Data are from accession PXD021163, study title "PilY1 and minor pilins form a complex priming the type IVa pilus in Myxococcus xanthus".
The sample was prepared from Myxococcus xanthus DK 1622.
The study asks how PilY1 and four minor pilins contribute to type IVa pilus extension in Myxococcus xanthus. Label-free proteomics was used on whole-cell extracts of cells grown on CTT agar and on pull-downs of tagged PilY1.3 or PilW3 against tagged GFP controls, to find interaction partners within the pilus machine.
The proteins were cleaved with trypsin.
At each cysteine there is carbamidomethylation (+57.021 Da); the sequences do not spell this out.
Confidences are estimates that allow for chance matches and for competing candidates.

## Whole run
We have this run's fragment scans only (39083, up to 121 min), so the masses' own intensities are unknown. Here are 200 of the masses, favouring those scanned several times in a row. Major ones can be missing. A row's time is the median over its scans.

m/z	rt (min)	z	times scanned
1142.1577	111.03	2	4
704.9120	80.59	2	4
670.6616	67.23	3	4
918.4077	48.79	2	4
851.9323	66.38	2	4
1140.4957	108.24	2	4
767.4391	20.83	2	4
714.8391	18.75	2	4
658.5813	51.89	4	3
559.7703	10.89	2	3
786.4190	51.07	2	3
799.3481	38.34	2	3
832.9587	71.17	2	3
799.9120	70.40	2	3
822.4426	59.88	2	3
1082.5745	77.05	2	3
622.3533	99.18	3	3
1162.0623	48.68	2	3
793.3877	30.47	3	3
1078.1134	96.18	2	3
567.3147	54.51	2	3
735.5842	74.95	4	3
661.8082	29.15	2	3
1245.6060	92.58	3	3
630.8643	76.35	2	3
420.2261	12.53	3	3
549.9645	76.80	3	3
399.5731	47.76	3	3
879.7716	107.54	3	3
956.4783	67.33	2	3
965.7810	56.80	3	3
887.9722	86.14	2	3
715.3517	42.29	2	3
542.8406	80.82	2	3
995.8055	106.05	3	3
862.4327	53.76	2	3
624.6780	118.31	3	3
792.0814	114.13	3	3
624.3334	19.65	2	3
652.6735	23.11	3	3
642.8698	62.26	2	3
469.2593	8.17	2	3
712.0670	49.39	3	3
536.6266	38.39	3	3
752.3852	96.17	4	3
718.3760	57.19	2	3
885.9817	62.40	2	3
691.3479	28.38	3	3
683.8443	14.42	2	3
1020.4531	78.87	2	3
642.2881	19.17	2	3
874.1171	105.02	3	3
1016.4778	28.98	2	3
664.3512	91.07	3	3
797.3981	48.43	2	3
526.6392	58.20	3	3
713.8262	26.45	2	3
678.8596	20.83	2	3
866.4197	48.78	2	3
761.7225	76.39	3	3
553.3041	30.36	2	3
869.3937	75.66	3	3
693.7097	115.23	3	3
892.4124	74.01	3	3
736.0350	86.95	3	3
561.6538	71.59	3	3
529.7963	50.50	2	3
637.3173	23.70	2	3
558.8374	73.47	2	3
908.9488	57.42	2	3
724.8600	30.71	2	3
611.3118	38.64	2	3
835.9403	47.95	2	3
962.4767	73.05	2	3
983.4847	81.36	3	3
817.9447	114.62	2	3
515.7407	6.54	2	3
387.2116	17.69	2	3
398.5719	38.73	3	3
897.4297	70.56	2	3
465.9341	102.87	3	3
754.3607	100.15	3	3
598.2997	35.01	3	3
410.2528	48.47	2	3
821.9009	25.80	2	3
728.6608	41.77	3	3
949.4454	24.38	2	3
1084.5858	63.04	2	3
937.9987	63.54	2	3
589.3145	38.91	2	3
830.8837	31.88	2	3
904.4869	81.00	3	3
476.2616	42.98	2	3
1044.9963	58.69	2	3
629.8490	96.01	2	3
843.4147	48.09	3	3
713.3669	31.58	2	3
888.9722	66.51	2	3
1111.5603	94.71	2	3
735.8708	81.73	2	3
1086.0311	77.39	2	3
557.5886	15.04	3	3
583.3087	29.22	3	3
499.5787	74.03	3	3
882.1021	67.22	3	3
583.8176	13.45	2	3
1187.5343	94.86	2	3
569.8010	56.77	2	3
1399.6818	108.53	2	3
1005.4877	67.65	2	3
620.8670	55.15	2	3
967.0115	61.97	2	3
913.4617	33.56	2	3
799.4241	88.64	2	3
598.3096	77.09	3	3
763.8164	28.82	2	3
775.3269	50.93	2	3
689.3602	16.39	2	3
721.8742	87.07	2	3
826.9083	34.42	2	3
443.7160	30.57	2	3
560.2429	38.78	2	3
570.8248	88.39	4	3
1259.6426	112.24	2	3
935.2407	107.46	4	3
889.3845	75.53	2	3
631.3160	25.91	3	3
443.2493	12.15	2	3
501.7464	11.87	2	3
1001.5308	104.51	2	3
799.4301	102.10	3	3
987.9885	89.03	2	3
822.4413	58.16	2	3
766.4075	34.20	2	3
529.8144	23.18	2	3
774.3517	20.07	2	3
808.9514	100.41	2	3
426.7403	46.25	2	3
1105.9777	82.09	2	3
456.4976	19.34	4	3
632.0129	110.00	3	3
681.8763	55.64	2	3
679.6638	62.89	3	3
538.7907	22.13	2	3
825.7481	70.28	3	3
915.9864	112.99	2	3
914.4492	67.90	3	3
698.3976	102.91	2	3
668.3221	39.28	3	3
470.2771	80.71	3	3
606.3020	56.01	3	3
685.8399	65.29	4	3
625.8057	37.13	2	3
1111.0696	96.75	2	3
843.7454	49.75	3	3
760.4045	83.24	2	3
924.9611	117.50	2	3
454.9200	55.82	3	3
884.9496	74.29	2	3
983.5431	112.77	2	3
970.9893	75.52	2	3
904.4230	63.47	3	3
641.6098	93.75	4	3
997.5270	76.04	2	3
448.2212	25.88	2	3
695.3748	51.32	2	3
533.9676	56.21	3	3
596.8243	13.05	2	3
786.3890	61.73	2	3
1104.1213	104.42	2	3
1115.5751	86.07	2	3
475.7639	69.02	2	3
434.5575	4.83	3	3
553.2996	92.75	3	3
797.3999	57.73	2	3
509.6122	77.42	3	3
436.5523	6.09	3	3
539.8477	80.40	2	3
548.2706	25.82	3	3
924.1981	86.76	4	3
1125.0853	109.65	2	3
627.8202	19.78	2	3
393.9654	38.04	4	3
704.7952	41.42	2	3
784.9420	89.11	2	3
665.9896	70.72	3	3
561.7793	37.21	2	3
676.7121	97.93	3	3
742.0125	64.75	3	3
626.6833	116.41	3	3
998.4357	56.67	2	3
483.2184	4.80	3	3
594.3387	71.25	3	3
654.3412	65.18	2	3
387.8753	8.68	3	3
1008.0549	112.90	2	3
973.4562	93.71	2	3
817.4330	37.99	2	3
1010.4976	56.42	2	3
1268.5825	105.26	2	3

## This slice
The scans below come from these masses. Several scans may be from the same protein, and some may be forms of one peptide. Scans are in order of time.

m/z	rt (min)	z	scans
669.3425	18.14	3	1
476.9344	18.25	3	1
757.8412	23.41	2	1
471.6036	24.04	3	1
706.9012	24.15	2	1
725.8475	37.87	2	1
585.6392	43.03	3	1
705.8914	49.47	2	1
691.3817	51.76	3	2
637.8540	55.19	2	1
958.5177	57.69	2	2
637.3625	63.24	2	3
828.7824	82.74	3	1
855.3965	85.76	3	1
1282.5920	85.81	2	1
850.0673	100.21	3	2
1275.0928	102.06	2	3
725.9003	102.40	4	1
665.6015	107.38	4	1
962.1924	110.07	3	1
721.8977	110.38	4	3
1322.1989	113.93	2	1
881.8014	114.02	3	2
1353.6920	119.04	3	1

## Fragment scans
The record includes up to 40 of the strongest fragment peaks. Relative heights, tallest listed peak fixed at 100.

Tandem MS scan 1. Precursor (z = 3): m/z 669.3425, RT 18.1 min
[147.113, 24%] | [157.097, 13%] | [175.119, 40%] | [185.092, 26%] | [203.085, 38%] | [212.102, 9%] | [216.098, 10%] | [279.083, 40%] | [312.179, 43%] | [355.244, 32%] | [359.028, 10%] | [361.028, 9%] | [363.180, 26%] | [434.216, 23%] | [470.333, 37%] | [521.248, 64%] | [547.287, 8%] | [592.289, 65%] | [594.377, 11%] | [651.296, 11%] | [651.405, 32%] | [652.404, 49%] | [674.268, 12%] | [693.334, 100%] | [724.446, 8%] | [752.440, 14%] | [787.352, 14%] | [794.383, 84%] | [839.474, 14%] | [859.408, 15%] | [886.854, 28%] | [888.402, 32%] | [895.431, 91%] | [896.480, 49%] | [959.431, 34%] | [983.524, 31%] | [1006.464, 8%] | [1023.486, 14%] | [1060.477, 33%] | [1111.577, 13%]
Ion assignments: 175.12 y(1), 216.10 SQ internal, 355.24 b(3), 363.18 y(3), 434.22 y(4), 521.25 y(5), 547.29 b(12)-H2O^2, 592.29 y(6), 594.38 b(6), 693.33 y(7), 724.45 a(8), 752.44 b(8), 794.38 y(8), 839.47 b(9), 895.43 y(9), 983.52 b(11), 1006.46 y(10)-NH3, 1023.49 y(10), 1111.58 b(12)
Proposed sequence: VVRPAAGTSGSQTTTASAGMR - very high

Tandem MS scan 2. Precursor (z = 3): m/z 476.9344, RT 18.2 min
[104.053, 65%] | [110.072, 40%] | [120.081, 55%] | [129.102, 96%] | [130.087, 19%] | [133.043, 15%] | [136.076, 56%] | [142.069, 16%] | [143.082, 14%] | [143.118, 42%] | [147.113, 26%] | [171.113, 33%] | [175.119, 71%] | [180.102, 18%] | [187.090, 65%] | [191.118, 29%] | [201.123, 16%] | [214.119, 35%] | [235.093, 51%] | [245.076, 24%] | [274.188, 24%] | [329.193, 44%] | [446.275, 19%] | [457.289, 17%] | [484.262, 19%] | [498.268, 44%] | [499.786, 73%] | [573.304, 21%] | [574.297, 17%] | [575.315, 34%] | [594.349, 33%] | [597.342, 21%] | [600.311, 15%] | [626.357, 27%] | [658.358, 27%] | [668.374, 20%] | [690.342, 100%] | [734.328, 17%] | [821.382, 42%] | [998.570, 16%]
Ion assignments: 104.05 M immonium, 110.07 H immonium, 143.12 a(2), 171.11 b(2), 175.12 y(1), 329.19 y(3), 457.29 y(4), 499.79 y(9)^2, 573.30 y(10)^2, 594.35 y(5), 626.36 y(12)-CH4SO^2, 658.36 y(12)^2, 998.57 y(9)
Proposed sequence: IGIM(ox)PGHIHKPGR - very high

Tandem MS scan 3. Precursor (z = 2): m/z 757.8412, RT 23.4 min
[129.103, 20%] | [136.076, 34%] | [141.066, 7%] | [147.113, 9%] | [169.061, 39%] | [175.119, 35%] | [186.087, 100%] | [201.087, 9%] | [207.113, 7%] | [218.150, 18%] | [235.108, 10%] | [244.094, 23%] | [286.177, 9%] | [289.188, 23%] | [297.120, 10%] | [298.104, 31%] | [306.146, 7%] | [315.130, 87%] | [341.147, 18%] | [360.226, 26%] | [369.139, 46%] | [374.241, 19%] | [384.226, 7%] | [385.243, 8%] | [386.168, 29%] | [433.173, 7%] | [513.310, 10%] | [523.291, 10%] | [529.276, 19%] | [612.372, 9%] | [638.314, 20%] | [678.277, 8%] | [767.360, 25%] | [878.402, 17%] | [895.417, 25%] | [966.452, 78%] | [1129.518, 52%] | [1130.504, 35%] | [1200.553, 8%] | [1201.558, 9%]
Ion assignments: 129.10 y(1)-H2O, 136.08 Y immonium, 147.11 y(1), 169.06 b(2)-NH3, 186.09 b(2), 201.09 EA internal, 207.11 AY-CO internal, 218.15 y(2), 235.11 AY internal, 244.09 NE internal, 289.19 y(3), 297.12 b(3)-H2O, 298.10 b(3)-NH3, 306.15 AYA internal, 315.13 b(3), 360.23 y(4), 369.14 b(4)-NH3, 386.17 b(4), 523.29 y(5), 638.31 y(6), 767.36 y(7), 895.42 y(8), 966.45 y(9), 1129.52 y(10), 1200.55 y(11), 1201.56 y(11)+i
Proposed sequence: ANEAYAQEDYAAAK - very high

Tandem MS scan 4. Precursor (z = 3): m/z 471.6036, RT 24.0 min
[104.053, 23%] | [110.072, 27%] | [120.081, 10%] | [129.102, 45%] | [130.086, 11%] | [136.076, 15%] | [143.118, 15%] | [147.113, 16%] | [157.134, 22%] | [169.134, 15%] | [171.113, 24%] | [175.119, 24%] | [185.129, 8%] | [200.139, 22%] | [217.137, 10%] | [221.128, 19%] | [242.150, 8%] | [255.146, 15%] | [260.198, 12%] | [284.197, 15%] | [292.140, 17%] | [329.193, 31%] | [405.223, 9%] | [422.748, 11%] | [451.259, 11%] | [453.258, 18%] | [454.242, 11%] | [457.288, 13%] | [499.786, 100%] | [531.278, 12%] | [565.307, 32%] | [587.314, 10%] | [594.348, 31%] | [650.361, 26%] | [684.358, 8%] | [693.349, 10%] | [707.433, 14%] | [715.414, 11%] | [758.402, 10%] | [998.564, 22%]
Compared with scan 2, this peptide measures about 15.99 Da lighter. Recurring here: that scan's b(2), y(1), y(3), y(4), y(5), y(9) and y(9)^2. Moved by the same mass, divided by the ion's charge: scan 2's y(10)^2 to 565.31, y(12)^2 to 650.36.
Ion assignments: 104.05 M immonium, 110.07 H immonium, 143.12 a(2), 171.11 b(2), 175.12 y(1), 284.20 b(3), 292.14 PGH internal, 329.19 y(3), 405.22 PGHI internal, 422.75 y(7)^2, 451.26 y(8)^2, 457.29 y(4), 499.79 y(9)^2, 565.31 y(10)^2, 594.35 y(5), 650.36 y(12)^2, 707.43 y(6), 998.56 y(9)
Proposed sequence: IGIMPGHIHKPGR - very high

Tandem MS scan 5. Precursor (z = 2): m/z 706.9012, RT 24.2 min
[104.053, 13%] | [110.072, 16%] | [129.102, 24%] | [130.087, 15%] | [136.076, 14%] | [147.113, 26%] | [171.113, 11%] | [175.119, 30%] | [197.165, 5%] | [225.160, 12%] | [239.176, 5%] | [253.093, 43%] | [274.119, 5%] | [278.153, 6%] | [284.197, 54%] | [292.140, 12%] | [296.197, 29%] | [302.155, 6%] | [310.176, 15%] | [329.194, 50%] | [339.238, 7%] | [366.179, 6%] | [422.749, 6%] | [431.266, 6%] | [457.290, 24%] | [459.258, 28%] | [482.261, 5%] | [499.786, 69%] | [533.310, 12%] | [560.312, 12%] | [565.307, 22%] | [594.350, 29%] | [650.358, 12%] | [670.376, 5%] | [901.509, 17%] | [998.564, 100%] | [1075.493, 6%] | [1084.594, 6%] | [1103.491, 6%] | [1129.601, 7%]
Same neutral mass as scan 4, at another charge and at about the same time. The peaks in common include scan 4's y(3), y(4), y(5), y(7)^2, y(9), y(9)^2, y(10)^2 and y(12)^2.
Ion assignments: 104.05 M immonium, 110.07 H immonium, 171.11 b(2), 175.12 y(1), 284.20 b(3), 292.14 PGH internal, 302.16 GIM internal, 329.19 y(3), 422.75 y(7)^2, 457.29 y(4), 499.79 y(9)^2, 565.31 y(10)^2, 594.35 y(5), 650.36 y(12)^2, 670.38 PGHIHK internal, 901.51 y(8), 998.56 y(9), 1129.60 y(10)
Proposed sequence: IGIMPGHIHKPGR - very high

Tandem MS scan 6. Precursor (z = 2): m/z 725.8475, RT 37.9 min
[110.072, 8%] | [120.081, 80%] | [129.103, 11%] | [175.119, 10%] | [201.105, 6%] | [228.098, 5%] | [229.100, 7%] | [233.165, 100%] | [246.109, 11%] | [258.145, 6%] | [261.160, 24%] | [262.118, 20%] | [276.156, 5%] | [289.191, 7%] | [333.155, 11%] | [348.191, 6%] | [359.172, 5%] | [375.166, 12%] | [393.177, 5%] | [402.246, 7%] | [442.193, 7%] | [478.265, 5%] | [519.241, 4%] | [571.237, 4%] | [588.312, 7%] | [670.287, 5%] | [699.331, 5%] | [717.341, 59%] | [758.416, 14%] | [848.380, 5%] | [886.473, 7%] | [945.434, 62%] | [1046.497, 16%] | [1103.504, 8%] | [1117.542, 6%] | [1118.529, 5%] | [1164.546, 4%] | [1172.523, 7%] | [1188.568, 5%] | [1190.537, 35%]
Ion assignments: 120.08 F immonium, 175.12 y(1), 262.12 b(2), 333.16 b(3), 402.25 y(3), 588.31 y(5), 758.42 y(7), 886.47 y(8), 1046.50 y(9), 1117.54 y(10), 1188.57 y(11)
Proposed sequence: FNAACQGLADQVR as its M+1 isotope - very high

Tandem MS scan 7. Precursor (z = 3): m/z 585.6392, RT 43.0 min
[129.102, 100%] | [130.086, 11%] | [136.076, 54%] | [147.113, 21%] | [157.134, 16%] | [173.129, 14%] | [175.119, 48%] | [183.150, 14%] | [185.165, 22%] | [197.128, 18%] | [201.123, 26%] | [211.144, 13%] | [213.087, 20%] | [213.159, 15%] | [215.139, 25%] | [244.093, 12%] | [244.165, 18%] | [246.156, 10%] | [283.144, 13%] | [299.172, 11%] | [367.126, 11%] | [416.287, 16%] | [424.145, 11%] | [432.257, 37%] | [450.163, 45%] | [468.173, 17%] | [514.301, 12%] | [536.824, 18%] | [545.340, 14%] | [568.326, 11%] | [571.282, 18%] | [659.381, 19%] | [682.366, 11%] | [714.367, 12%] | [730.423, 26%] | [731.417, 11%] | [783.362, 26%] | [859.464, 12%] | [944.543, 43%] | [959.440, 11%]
Ion assignments: 175.12 y(1), 244.09 EGG internal, 246.16 y(2), 299.17 ANL internal, 432.26 y(4), 545.34 y(5), 571.28 b(6), 659.38 y(6), 730.42 y(7), 783.36 b(8), 859.46 y(8)
Proposed sequence: KEGGQAPDLEANLSVAR - very high

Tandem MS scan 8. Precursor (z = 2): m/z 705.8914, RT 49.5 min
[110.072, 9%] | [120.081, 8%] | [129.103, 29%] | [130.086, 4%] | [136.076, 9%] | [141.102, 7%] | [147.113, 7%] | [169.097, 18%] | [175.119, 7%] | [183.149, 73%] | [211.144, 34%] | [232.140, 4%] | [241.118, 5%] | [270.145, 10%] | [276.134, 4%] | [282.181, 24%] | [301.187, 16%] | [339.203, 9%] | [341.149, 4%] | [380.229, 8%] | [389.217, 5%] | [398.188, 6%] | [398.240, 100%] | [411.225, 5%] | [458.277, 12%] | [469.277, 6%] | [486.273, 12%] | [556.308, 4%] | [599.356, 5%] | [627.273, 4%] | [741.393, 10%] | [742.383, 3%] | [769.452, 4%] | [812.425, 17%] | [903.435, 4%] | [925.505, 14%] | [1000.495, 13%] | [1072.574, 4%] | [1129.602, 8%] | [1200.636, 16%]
Ion assignments: 120.08 F immonium, 129.10 y(1)-H2O, 130.09 y(1)-NH3, 141.10 AP-CO internal, 147.11 y(1), 169.10 AP internal, 183.15 a(2), 211.14 b(2), 276.13 AGF internal, 282.18 b(3), 301.19 y(3), 339.20 b(4), 380.23 y(4)-H2O, 389.22 IAGF internal, 398.24 y(4), 458.28 a(5), 469.28 y(5), 486.27 b(5), 556.31 y(6), 599.36 b(6), 741.39 y(8), 812.43 y(9), 925.51 y(10), 1072.57 y(11), 1129.60 y(12), 1200.64 y(13)
Proposed sequence: PIAGFIAGQSAPPGK - very high

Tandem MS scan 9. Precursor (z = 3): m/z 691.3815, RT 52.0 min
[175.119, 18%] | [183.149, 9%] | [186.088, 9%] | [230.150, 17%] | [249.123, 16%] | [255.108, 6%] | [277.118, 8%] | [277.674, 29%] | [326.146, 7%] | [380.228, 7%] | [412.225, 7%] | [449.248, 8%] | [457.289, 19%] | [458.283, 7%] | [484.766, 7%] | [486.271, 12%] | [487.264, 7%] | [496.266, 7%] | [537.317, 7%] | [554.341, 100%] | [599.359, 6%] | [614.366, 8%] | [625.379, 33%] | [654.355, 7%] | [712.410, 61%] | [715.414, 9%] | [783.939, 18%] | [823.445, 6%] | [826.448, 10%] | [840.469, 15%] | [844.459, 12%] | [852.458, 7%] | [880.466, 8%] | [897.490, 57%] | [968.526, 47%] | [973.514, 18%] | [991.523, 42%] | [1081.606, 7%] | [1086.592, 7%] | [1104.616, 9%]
Ion assignments: 175.12 y(1), 186.09 GQ internal, 230.15 TK internal, 249.12 a(2), 277.12 b(2), 277.67 y(5)^2, 380.23 PPGK internal, 412.23 y(8)-NH3^2, 449.25 y(9)^2, 457.29 y(4), 484.77 y(10)^2, 486.27 PIAGF internal, 487.26 b(9)-H2O^2, 496.27 b(9)^2, 537.32 y(5)-NH3, 554.34 y(5), 599.36 PIAGFI internal, 625.38 y(6), 712.41 y(7), 783.94 y(16)^2, 823.45 y(8)-NH3, 826.45 b(8)-H2O, 840.47 y(8), 844.46 b(8), 880.47 y(9)-NH3, 897.49 y(9), 968.53 y(10), 973.51 b(9)-H2O, 991.52 b(9), 1081.61 y(11), 1086.59 b(10)-H2O, 1104.62 b(10)
Proposed sequence: EFTKPIAGFIAGQSAPPGKR - very high

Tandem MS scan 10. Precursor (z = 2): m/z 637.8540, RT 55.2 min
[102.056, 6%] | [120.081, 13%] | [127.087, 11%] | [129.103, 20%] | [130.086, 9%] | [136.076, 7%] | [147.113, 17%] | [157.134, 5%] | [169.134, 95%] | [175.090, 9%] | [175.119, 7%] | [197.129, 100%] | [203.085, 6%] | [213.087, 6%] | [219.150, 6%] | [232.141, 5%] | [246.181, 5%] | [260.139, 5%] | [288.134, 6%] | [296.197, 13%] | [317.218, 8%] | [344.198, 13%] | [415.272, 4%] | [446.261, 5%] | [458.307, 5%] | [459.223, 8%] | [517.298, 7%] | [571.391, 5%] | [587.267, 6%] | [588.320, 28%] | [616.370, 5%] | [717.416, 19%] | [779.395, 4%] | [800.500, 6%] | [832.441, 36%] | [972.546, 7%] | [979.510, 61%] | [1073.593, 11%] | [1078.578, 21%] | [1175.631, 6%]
Ion assignments: 102.06 E immonium, 120.08 F immonium, 129.10 y(1)-H2O, 130.09 y(1)-NH3, 147.11 y(1), 169.13 a(2), 197.13 b(2), 246.18 y(2), 296.20 b(3), 317.22 y(3), 344.20 PVF internal, 446.26 y(4), 459.22 PVFN(deam) internal, 517.30 y(5), 588.32 y(11)^2, 616.37 y(6), 717.42 y(7), 832.44 y(8), 979.51 y(9), 1078.58 y(10), 1175.63 y(11)
Proposed sequence: VPVFN(deam)TVAEAVK - very high

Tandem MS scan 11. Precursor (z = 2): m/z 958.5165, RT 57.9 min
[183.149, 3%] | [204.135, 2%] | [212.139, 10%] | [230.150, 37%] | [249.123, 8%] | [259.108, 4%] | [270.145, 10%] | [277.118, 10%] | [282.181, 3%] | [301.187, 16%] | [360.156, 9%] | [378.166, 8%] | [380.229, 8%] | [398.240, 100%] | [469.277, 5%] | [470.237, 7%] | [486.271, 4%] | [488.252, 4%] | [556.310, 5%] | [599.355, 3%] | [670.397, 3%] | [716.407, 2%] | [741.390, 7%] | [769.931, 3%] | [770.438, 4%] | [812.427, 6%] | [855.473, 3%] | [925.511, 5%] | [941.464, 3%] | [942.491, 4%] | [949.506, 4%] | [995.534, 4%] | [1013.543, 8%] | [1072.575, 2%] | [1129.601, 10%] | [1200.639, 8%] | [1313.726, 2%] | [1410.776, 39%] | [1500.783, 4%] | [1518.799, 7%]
Compared with scan 9, the neutral mass is about 156.10 Da lighter. The peaks in common include that scan's b(2). Shifted by that mass: that scan's y(4) to 301.19 (y(3) here), y(5) to 398.24 (y(4) here), y(6) to 469.28 (y(5) here), y(7) to 556.31 (y(6) here), y(9) to 741.39 (y(8) here).
Ion assignments: 204.14 y(2), 212.14 TK-H2O internal, 230.15 TK internal, 249.12 a(2), 259.11 b(2)-H2O, 277.12 b(2), 282.18 PIA internal, 301.19 y(3), 360.16 b(3)-H2O, 378.17 b(3), 380.23 y(4)-H2O, 398.24 y(4), 469.28 y(5), 486.27 PIAGF internal, 488.25 b(4)-H2O, 556.31 y(6), 599.36 PIAGFI internal, 741.39 y(8), 812.43 y(9), 925.51 y(10), 949.51 prec-H2O^2, 1072.58 y(11), 1129.60 y(12), 1200.64 y(13), 1313.73 y(14), 1410.78 y(15), 1500.78 b(15)-H2O, 1518.80 b(15)
Proposed sequence: EFTKPIAGFIAGQSAPPGK - very high

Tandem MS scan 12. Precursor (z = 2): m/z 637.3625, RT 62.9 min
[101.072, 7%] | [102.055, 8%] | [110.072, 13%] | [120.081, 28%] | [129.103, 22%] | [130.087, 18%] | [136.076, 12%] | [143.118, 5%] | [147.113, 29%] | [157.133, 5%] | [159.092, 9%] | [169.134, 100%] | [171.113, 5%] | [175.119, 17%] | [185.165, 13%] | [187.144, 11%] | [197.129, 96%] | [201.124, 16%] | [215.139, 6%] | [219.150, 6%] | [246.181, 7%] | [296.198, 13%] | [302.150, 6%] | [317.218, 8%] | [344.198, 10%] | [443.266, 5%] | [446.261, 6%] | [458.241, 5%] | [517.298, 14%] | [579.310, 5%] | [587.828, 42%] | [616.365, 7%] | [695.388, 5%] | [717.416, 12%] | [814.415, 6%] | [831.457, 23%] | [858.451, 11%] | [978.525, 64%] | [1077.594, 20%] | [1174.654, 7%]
Relative to scan 10, the neutral mass is about 0.98 Da lighter. Shared peaks include scan 10's b(3), y(1), y(2), y(3), y(4), y(5), y(6) and y(7). Moved by the same mass, divided by the ion's charge: scan 10's y(8) to 831.46, y(9) to 978.53, y(10) to 1077.59, y(11) to 1174.65, y(11)^2 to 587.83.
Ion assignments: 102.06 E immonium, 120.08 F immonium, 129.10 y(1)-H2O, 130.09 y(1)-NH3, 143.12 VA-CO internal, 147.11 y(1), 169.13 a(2), 171.11 VA internal, 197.13 b(2), 201.12 TV internal, 246.18 y(2), 296.20 b(3), 317.22 y(3), 344.20 PVF internal, 443.27 b(4), 446.26 y(4), 458.24 PVFN internal, 517.30 y(5), 579.31 y(11)-NH3^2, 587.83 y(11)^2, 616.37 y(6), 717.42 y(7), 831.46 y(8), 978.53 y(9), 1077.59 y(10), 1174.65 y(11)
Proposed sequence: VPVFNTVAEAVK - very high

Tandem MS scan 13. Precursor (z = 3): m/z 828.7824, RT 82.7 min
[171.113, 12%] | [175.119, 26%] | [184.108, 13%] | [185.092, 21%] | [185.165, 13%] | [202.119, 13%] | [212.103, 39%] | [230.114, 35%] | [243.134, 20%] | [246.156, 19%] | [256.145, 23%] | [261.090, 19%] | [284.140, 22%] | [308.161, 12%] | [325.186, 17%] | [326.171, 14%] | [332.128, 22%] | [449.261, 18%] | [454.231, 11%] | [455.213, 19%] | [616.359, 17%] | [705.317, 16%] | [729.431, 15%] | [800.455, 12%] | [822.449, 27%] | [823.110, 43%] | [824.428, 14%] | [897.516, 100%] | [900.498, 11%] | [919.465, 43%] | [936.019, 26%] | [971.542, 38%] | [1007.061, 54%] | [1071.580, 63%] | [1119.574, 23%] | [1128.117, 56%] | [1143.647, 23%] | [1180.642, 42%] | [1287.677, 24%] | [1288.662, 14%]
Ion assignments: 175.12 y(1), 202.12 a(2), 212.10 b(2)-H2O, 230.11 b(2), 243.13 LE internal, 246.16 y(2), 256.15 PW-CO internal, 284.14 PW internal, 325.19 b(3)-H2O, 326.17 b(3)-NH3, 449.26 y(8)^2, 454.23 b(4)-H2O, 455.21 b(4)-NH3, 729.43 y(6), 800.46 y(7), 822.45 y(15)^2, 823.11 prec-NH3^3, 824.43 b(8)-NH3, 897.52 y(8), 900.50 y(16)^2, 936.02 y(17)^2, 971.54 y(18)^2, 1007.06 y(19)^2, 1071.58 y(20)^2, 1119.57 b(11)-NH3, 1128.12 y(21)^2, 1180.64 y(10), 1287.68 b(13)-NH3
Proposed sequence: QTLEAAARPPTPAPWPALLQEAR - very high

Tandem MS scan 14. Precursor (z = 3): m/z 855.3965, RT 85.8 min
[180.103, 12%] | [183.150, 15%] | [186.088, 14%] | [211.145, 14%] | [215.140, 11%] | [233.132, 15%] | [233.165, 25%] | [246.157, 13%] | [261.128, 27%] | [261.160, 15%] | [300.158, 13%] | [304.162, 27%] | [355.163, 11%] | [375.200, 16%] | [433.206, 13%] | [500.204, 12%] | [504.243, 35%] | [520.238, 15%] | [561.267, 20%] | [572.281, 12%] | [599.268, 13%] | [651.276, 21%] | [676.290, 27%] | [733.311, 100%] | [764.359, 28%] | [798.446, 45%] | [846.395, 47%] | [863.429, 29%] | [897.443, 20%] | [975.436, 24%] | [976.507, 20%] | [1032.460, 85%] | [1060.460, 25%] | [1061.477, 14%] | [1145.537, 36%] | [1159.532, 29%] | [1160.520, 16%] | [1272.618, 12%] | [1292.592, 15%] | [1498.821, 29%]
Ion assignments: 186.09 NA internal, 233.13 IM(ox)-CO internal, 233.17 a(2), 261.13 IM(ox) internal, 261.16 b(2), 300.16 IGE internal, 304.16 y(2), 375.20 b(3), 433.21 y(3), 504.24 y(4), 561.27 b(5), 599.27 PDTDAV internal, 676.29 y(6), 733.31 y(7), 846.40 y(8), 975.44 y(9), 1032.46 y(10), 1060.46 b(10), 1145.54 y(11), 1159.53 b(11), 1272.62 b(12), 1292.59 y(12)
Proposed sequence: LFNADPDTDAVIM(ox)IGEIGGDAEER - very high

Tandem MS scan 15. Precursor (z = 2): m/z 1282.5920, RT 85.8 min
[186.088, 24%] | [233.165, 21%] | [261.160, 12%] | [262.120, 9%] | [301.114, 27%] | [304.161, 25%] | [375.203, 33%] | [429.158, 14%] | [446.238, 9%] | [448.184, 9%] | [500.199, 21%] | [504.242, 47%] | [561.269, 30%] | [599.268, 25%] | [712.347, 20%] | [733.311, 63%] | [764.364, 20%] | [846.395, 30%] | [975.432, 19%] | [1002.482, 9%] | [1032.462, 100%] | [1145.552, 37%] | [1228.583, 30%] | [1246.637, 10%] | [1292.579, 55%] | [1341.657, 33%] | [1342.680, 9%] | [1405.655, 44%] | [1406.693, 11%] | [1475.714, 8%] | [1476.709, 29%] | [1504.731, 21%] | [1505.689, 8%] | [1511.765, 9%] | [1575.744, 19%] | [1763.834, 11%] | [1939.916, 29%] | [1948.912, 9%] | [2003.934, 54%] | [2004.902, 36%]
Same neutral mass as scan 14, at another charge and at about the same time. Recurring here: that scan's y(2), y(4), y(7), y(8), y(9), y(10), y(11) and y(12).
Ion assignments: 186.09 NA internal, 233.17 a(2), 261.16 b(2), 262.12 FN internal, 301.11 NAD internal, 304.16 y(2), 375.20 b(3), 429.16 DPDT internal, 446.24 b(4), 448.18 FNAD internal, 500.20 PDTDA internal, 504.24 y(4), 561.27 b(5), 599.27 PDTDAV internal, 733.31 y(7), 846.40 y(8), 975.43 y(9), 1002.48 y(19)^2, 1032.46 y(10), 1145.55 y(11), 1228.58 y(12)-CH4SO, 1292.58 y(12), 1341.66 y(13)-CH4SO, 1405.66 y(13), 1504.73 y(14), 1511.77 y(15)-CH4SO, 1575.74 y(15), 1939.92 y(19)-CH4SO, 2003.93 y(19)
Proposed sequence: LFNADPDTDAVIM(ox)IGEIGGDAEER - very high

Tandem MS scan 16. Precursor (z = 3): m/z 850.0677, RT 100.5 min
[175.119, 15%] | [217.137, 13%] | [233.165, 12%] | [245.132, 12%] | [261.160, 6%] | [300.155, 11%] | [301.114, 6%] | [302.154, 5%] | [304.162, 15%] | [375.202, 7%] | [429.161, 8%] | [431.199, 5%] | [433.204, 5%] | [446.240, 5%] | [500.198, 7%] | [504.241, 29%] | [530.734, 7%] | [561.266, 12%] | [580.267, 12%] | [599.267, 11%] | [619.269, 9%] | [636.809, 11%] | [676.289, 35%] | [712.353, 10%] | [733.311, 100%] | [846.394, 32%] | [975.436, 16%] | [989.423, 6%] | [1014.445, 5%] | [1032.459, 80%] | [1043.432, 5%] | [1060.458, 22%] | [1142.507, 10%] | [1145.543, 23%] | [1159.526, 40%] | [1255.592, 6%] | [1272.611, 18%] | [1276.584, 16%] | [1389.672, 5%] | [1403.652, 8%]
Compared with scan 14, this peptide measures about 15.99 Da lighter. Shared peaks include scan 14's y(3), y(4), y(6), y(7), y(8), y(9), y(10) and y(11). Shifted by that mass: scan 14's y(12) to 1276.58.
Ion assignments: 175.12 y(1), 217.14 IM-CO internal, 233.17 a(2), 245.13 IM internal, 261.16 b(2), 300.16 IGE internal, 301.11 NAD internal, 302.15 MIG internal, 304.16 y(2), 375.20 b(3), 429.16 DPDT internal, 431.20 MIGE internal, 433.20 y(3), 446.24 b(4), 500.20 PDTDA internal, 504.24 y(4), 561.27 b(5), 599.27 PDTDAV internal, 619.27 y(5), 676.29 y(6), 733.31 y(7), 846.39 y(8), 975.44 y(9), 989.42 b(9), 1014.45 y(10)-H2O, 1032.46 y(10), 1043.43 b(10)-NH3, 1060.46 b(10), 1142.51 b(11)-NH3, 1145.54 y(11), 1159.53 b(11), 1255.59 b(12)-NH3, 1272.61 b(12), 1276.58 y(12), 1389.67 y(13), 1403.65 b(13)
Proposed sequence: LFNADPDTDAVIMIGEIGGDAEER - very high

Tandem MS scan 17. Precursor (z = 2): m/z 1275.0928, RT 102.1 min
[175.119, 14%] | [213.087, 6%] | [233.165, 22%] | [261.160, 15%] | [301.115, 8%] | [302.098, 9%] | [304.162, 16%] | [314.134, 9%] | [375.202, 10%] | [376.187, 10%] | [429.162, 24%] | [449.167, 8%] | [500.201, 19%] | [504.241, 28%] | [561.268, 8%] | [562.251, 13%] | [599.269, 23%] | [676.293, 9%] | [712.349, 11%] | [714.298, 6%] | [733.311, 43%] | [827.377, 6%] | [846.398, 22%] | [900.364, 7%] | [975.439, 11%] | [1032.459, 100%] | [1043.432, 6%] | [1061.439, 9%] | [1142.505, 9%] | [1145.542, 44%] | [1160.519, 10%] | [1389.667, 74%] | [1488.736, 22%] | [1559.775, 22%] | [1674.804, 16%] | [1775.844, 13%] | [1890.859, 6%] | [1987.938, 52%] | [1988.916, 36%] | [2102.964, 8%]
Relative to scan 16, this peptide measures about 0.99 Da heavier. Recurring here: that scan's y(4), y(6), y(7), y(8), y(9), y(10), y(11) and y(13). Shifted by that mass: that scan's b(3) to 376.19, b(5) to 562.25, b(10) to 1061.44, b(11) to 1160.52.
Ion assignments: 175.12 y(1), 213.09 DP internal, 233.17 a(2), 261.16 b(2), 301.12 GGDA internal, 302.10 N(deam)AD internal, 304.16 y(2), 314.13 PDT internal, 376.19 b(3), 429.16 DPDT internal, 449.17 FN(deam)AD internal, 500.20 PDTDA internal, 504.24 y(4), 562.25 b(5), 599.27 PDTDAV internal, 676.29 y(6), 733.31 y(7), 846.40 y(8), 975.44 y(9), 1032.46 y(10), 1043.43 b(10)-H2O, 1061.44 b(10), 1142.51 b(11)-H2O, 1145.54 y(11), 1160.52 b(11), 1389.67 y(13), 1488.74 y(14), 1559.78 y(15), 1674.80 y(16), 1775.84 y(17), 1890.86 y(18), 1987.94 y(19), 2102.96 y(20)
Proposed sequence: LFN(deam)ADPDTDAVIMIGEIGGDAEER - high

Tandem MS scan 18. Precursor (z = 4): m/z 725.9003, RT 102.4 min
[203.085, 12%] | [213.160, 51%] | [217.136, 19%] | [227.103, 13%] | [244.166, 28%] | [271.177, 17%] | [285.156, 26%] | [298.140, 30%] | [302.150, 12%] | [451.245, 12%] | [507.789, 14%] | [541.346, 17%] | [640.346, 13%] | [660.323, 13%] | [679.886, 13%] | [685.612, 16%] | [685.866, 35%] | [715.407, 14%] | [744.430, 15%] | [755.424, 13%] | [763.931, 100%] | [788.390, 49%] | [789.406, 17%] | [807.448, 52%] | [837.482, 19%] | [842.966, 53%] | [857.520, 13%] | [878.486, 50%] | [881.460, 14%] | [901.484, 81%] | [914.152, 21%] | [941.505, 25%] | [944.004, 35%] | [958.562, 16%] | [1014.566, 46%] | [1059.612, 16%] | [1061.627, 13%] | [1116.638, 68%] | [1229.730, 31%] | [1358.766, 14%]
Ion assignments: 203.09 MA internal, 298.14 PAE internal, 451.25 b(9)^2, 507.79 b(10)^2, 679.89 y(12)^2, 715.41 y(13)^2, 744.43 y(6), 755.42 y(14)-NH3^2, 763.93 y(14)^2, 788.39 b(8), 807.45 y(15)^2, 837.48 b(9)-CH4SO, 842.97 y(16)^2, 857.52 y(7), 878.49 y(17)^2, 901.48 b(9), 944.00 y(18)^2, 958.56 y(8), 1014.57 b(10), 1059.61 y(9), 1116.64 y(10), 1229.73 y(11), 1358.77 y(12)
Proposed sequence: IKAM(ox)EAAGILMAASPAELGTTLQEALKR - high

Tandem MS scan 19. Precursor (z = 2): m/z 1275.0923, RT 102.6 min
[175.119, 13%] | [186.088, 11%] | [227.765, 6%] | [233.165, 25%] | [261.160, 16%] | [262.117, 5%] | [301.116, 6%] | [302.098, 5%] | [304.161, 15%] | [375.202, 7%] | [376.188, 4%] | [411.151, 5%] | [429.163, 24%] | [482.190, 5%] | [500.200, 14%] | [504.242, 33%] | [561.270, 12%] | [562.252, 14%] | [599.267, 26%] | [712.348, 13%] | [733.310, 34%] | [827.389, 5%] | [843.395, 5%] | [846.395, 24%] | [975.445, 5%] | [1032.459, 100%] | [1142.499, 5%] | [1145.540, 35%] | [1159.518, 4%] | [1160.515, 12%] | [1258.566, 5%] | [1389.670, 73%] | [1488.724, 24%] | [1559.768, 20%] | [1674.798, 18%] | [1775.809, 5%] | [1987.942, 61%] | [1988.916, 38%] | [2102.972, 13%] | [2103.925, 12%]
Same precursor as scan 17. The peaks in common include scan 17's y(10), y(11), y(13), y(14), y(15), y(16), y(19) and y(20).
Ion assignments: 175.12 y(1), 233.17 a(2), 261.16 b(2), 301.12 GGDA internal, 302.10 N(deam)AD internal, 304.16 y(2), 376.19 b(3), 429.16 DPDT internal, 500.20 PDTDA internal, 504.24 y(4), 562.25 b(5), 599.27 PDTDAV internal, 733.31 y(7), 846.40 y(8), 975.45 y(9), 1032.46 y(10), 1142.50 b(11)-H2O, 1145.54 y(11), 1160.52 b(11), 1258.57 y(12)-H2O, 1389.67 y(13), 1488.72 y(14), 1559.77 y(15), 1674.80 y(16), 1987.94 y(19), 2102.97 y(20)
Proposed sequence: LFN(deam)ADPDTDAVIMIGEIGGDAEER - moderate or LFNADPDTDAVIMIGEIGGDAEER as its M+1 isotope - very low

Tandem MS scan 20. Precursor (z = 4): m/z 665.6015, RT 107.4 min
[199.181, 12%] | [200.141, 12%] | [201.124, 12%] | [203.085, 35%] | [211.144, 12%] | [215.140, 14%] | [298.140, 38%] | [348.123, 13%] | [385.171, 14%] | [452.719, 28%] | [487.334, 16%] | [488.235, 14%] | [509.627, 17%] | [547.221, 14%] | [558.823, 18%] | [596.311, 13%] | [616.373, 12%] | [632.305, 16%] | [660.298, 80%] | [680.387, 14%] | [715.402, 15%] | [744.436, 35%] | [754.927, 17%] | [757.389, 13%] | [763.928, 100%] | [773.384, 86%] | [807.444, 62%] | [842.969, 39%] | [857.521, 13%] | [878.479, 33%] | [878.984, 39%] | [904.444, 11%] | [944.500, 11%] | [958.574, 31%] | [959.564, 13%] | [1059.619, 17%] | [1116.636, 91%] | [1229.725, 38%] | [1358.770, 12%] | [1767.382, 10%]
Compared with scan 18, this peptide measures about 241.20 Da lighter. The peaks in common include that scan's y(10), y(11), y(12), y(13)^2, y(14)^2, y(15)^2, y(16)^2 and y(17)^2. Shifted by that mass: that scan's b(9) to 660.30 (b(7) here), b(10) to 773.38 (b(8) here).
Ion assignments: 200.14 y(3)-NH3^2, 203.09 MA internal, 215.14 TL internal, 298.14 PAE internal, 348.12 b(3), 385.17 SPAE internal, 487.33 y(4), 509.63 y(14)^3, 547.22 b(6), 558.82 y(10)^2, 616.37 y(5), 632.31 a(7), 660.30 b(7), 715.40 y(13)^2, 744.44 y(6), 754.93 y(14)-H2O^2, 763.93 y(14)^2, 773.38 b(8), 807.44 y(15)^2, 842.97 y(16)^2, 857.52 y(7), 878.48 y(17)^2, 878.98 y(17)^2+i, 904.44 b(9), 958.57 y(8), 1059.62 y(9), 1116.64 y(10), 1229.73 y(11), 1358.77 y(12)
Proposed sequence: AM(ox)EAAGILMAASPAELGTTLQEALKR - very high

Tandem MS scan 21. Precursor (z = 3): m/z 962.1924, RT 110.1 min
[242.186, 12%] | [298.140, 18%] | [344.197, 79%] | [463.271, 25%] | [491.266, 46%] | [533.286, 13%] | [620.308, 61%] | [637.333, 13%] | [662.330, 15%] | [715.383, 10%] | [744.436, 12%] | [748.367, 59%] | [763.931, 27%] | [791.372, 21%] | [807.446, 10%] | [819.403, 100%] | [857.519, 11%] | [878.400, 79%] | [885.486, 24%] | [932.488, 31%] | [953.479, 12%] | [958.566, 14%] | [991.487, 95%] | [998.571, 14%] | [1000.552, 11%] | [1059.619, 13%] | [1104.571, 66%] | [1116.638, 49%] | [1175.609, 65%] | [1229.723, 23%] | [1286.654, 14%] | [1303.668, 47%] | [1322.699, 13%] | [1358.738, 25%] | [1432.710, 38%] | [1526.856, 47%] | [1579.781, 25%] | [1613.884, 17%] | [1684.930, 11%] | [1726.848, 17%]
Against scan 18, this peptide measures about 16.02 Da lighter. The peaks in common include that scan's y(6), y(7), y(8), y(9), y(10), y(11), y(14)^2 and y(15)^2. Shifted by that mass: that scan's b(9) to 885.49, b(10) to 998.57.
Ion assignments: 242.19 b(2), 298.14 PAE internal, 715.38 b(7), 744.44 y(6), 763.93 y(14)^2, 807.45 y(15)^2, 857.52 y(7), 885.49 b(9), 958.57 y(8), 998.57 b(10), 1000.55 y(19)^2, 1059.62 y(9), 1116.64 y(10), 1229.72 y(11), 1526.86 y(14), 1613.88 y(15), 1684.93 y(16)
Proposed sequence: IKAMEAAGILMAASPAELGTTLQEALKR - very high

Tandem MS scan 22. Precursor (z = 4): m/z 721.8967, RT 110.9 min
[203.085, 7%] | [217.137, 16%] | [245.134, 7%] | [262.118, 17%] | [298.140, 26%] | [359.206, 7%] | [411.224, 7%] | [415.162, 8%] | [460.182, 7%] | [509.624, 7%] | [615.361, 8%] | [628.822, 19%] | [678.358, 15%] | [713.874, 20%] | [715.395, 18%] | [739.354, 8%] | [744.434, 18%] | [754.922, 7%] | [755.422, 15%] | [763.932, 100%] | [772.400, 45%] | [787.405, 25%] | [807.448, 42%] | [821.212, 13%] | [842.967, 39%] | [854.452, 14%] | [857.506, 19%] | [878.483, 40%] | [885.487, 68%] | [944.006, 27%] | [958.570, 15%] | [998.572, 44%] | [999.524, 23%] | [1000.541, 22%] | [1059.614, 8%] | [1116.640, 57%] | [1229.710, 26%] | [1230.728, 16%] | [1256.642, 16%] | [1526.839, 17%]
Same neutral mass as scan 21, in a different charge state. Recurring here: that scan's b(10), y(6), y(8), y(9), y(10), y(14)^2, y(15)^2 and y(19)^2.
Ion assignments: 203.09 AM internal, 217.14 LM-CO internal, 245.13 LM internal, 298.14 PAE internal, 411.22 PAEL internal, 509.62 y(14)^3, 615.36 y(11)^2, 744.43 y(6), 754.92 y(14)-H2O^2, 755.42 y(14)-NH3^2, 763.93 y(14)^2, 772.40 b(8), 807.45 y(15)^2, 842.97 y(16)^2, 878.48 y(17)^2, 885.49 b(9), 944.01 y(18)^2, 958.57 y(8), 998.57 b(10), 1000.54 y(19)^2, 1059.61 y(9), 1116.64 y(10)
Proposed sequence: IKAMEAAGILMAASPAELGTTLQEALKR - very high

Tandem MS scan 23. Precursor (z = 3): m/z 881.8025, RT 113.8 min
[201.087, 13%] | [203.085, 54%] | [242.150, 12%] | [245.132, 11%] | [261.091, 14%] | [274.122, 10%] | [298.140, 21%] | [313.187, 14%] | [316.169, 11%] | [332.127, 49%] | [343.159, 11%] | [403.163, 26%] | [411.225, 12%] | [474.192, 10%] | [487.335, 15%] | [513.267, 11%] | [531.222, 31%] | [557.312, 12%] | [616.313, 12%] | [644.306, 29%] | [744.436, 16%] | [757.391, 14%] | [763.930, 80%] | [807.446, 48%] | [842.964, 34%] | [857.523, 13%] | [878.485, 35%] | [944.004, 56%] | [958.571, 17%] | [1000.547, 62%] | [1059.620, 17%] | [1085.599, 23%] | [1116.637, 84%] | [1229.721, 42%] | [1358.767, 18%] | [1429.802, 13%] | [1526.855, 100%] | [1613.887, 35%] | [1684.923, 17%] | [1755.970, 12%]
Compared with scan 20, this peptide measures about 15.99 Da lighter. Recurring here: that scan's y(9), y(10), y(11), y(12), y(14)^2, y(15)^2, y(16)^2 and y(17)^2. Moved by the same mass: that scan's b(3) to 332.13, b(6) to 531.22, b(7) to 644.31, b(8) to 757.39.
Ion assignments: 201.09 EA internal, 203.09 b(2), 242.15 LQ internal, 245.13 LM internal, 261.09 ME internal, 274.12 MAA internal, 298.14 PAE internal, 313.19 AAGI internal, 316.17 LMA internal, 332.13 b(3), 403.16 b(4), 411.23 PAEL internal, 487.34 y(4), 531.22 b(6), 616.31 a(7), 644.31 b(7), 744.44 y(6), 757.39 b(8), 763.93 y(14)^2, 807.45 y(15)^2, 842.96 y(16)^2, 857.52 y(7), 878.49 y(17)^2, 944.00 y(18)^2, 958.57 y(8), 1000.55 y(19)^2, 1059.62 y(9), 1085.60 y(21)^2, 1116.64 y(10), 1229.72 y(11), 1358.77 y(12), 1429.80 y(13), 1526.86 y(14), 1613.89 y(15), 1684.92 y(16), 1755.97 y(17)
Proposed sequence: AMEAAGILMAASPAELGTTLQEALKR - very high

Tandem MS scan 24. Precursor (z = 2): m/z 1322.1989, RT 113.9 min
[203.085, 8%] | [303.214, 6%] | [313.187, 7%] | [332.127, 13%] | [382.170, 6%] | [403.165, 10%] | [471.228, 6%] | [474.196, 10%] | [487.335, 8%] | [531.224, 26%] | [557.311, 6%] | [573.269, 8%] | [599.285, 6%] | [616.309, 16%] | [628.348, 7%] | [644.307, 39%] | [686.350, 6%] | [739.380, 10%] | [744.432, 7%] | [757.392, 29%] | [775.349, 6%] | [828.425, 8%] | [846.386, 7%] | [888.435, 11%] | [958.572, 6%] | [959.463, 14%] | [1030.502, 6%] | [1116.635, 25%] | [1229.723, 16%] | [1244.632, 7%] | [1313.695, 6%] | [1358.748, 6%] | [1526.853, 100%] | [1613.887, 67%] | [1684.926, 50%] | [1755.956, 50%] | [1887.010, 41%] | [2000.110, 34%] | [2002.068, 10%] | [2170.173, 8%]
Same neutral mass as scan 23, in a different charge state and at about the same time. The peaks in common include scan 23's y(8), y(10), y(11), y(12), y(14), y(15), y(16) and y(17).
Ion assignments: 203.09 b(2), 303.21 y(2), 313.19 AAGI internal, 332.13 b(3), 403.17 b(4), 474.20 b(5), 487.34 y(4), 531.22 b(6), 616.31 a(7), 644.31 b(7), 739.38 b(8)-H2O, 744.43 y(6), 757.39 b(8), 888.44 b(9), 958.57 y(8), 959.46 b(10), 1030.50 b(11), 1116.64 y(10), 1229.72 y(11), 1313.70 prec-NH3^2, 1358.75 y(12), 1526.85 y(14), 1613.89 y(15), 1684.93 y(16), 1755.96 y(17), 1887.01 y(18), 2170.17 y(21)
Proposed sequence: AMEAAGILMAASPAELGTTLQEALKR - very high

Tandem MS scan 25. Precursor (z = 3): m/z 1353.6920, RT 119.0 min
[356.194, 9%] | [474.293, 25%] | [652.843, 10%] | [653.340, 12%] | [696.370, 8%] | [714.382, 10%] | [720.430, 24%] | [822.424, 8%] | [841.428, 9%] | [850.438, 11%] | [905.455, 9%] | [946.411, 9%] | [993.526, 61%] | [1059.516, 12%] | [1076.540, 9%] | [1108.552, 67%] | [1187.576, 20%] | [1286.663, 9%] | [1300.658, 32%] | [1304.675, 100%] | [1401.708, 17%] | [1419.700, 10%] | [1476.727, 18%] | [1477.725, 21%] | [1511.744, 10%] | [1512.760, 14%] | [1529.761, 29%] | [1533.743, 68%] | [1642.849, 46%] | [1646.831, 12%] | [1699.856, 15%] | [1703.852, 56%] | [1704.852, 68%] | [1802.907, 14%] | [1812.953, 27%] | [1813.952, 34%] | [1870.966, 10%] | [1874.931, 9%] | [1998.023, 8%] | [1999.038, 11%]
Ion assignments: 356.19 GLGQ internal, 474.29 y(4), 652.84 y(12)^2, 653.34 y(12)^2+i, 720.43 y(6), 841.43 b(16)-H2O^2, 850.44 b(16)^2, 993.53 y(9), 1059.52 b(10), 1108.55 y(10), 1187.58 b(11), 1286.66 y(12)-H2O, 1300.66 b(12), 1304.68 y(12), 1401.71 b(13), 1419.70 y(13), 1476.73 y(14), 1477.73 y(14)+i, 1511.74 b(14)-H2O, 1512.76 b(14)-H2O+i, 1529.76 b(14), 1533.74 y(15), 1642.85 b(15), 1646.83 y(16), 1699.86 b(16), 1703.85 y(17), 1704.85 y(17)+i, 1802.91 y(18), 1812.95 b(17), 1813.95 b(17)+i, 1998.02 b(19), 1999.04 b(19)+i
Proposed sequence: SGTLTYEAVHQLTQLGLGQSTAVGIGGDPVN(deam)GTDFVDVLK - very high

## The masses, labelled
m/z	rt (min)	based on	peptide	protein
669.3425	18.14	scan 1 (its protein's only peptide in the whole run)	VVRPAAGTSGSQTTTASAGMR	histidine kinase (Q1DD47) (rests on one peptide)
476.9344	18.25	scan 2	IGIM(ox)PGHIHKPGR	sucD
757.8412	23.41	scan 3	ANEAYAQEDYAAAK	BatE protein (Q1D0M6)
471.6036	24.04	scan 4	IGIMPGHIHKPGR	sucD
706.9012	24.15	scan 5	IGIMPGHIHKPGR	sucD
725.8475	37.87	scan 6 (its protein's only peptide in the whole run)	FNAACQGLADQVR as its M+1 isotope	histidine kinase (Q1DD47) (rests on one peptide)
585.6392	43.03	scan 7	KEGGQAPDLEANLSVAR	BatE protein (Q1D0M6)
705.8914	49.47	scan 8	PIAGFIAGQSAPPGK	sucD
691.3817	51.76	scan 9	EFTKPIAGFIAGQSAPPGKR	sucD
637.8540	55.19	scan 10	VPVFN(deam)TVAEAVK	sucD
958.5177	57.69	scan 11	EFTKPIAGFIAGQSAPPGK	sucD
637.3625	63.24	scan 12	VPVFNTVAEAVK	sucD
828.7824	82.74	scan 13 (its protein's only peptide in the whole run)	QTLEAAARPPTPAPWPALLQEAR	Uncharacterized protein (Q1D3J0) (rests on one peptide)
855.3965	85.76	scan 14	LFNADPDTDAVIM(ox)IGEIGGDAEER	sucD
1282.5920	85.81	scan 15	LFNADPDTDAVIM(ox)IGEIGGDAEER	sucD
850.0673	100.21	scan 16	LFNADPDTDAVIMIGEIGGDAEER	sucD
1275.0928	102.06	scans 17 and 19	LFN(deam)ADPDTDAVIMIGEIGGDAEER	sucD
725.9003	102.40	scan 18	IKAM(ox)EAAGILMAASPAELGTTLQEALKR	sucD
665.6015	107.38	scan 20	AM(ox)EAAGILMAASPAELGTTLQEALKR	sucD
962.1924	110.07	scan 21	IKAMEAAGILMAASPAELGTTLQEALKR	sucD
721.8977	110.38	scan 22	IKAMEAAGILMAASPAELGTTLQEALKR	sucD
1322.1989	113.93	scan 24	AMEAAGILMAASPAELGTTLQEALKR	sucD
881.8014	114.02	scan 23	AMEAAGILMAASPAELGTTLQEALKR	sucD
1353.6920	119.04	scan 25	SGTLTYEAVHQLTQLGLGQSTAVGIGGDPVN(deam)GTDFVDVLK	sucD

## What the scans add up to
- Scans 1 and 6: 2 peptides of histidine kinase (MXAN_1166, Q1DD47). These scans cover residues 116-128 and 452-472 of its 476 residues.
- Scans 2, 4, 5, 8, 9, 10, 11, 12, 14, 15, 16, 17, 18, 19, 20, 21, 22, 23, 24 and 25: 9 peptides of Succinate--CoA ligase [ADP-forming] subunit alpha (sucD, Q1D6I8). These scans cover residues 52-63, 138-150, 157-220, 228-247 and 266-293 of its 299 residues.
- Scans 3 and 7: 2 peptides of BatE protein (MXAN_5659, Q1D0M6). These scans cover residues 17-30 and 72-88 of its 236 residues.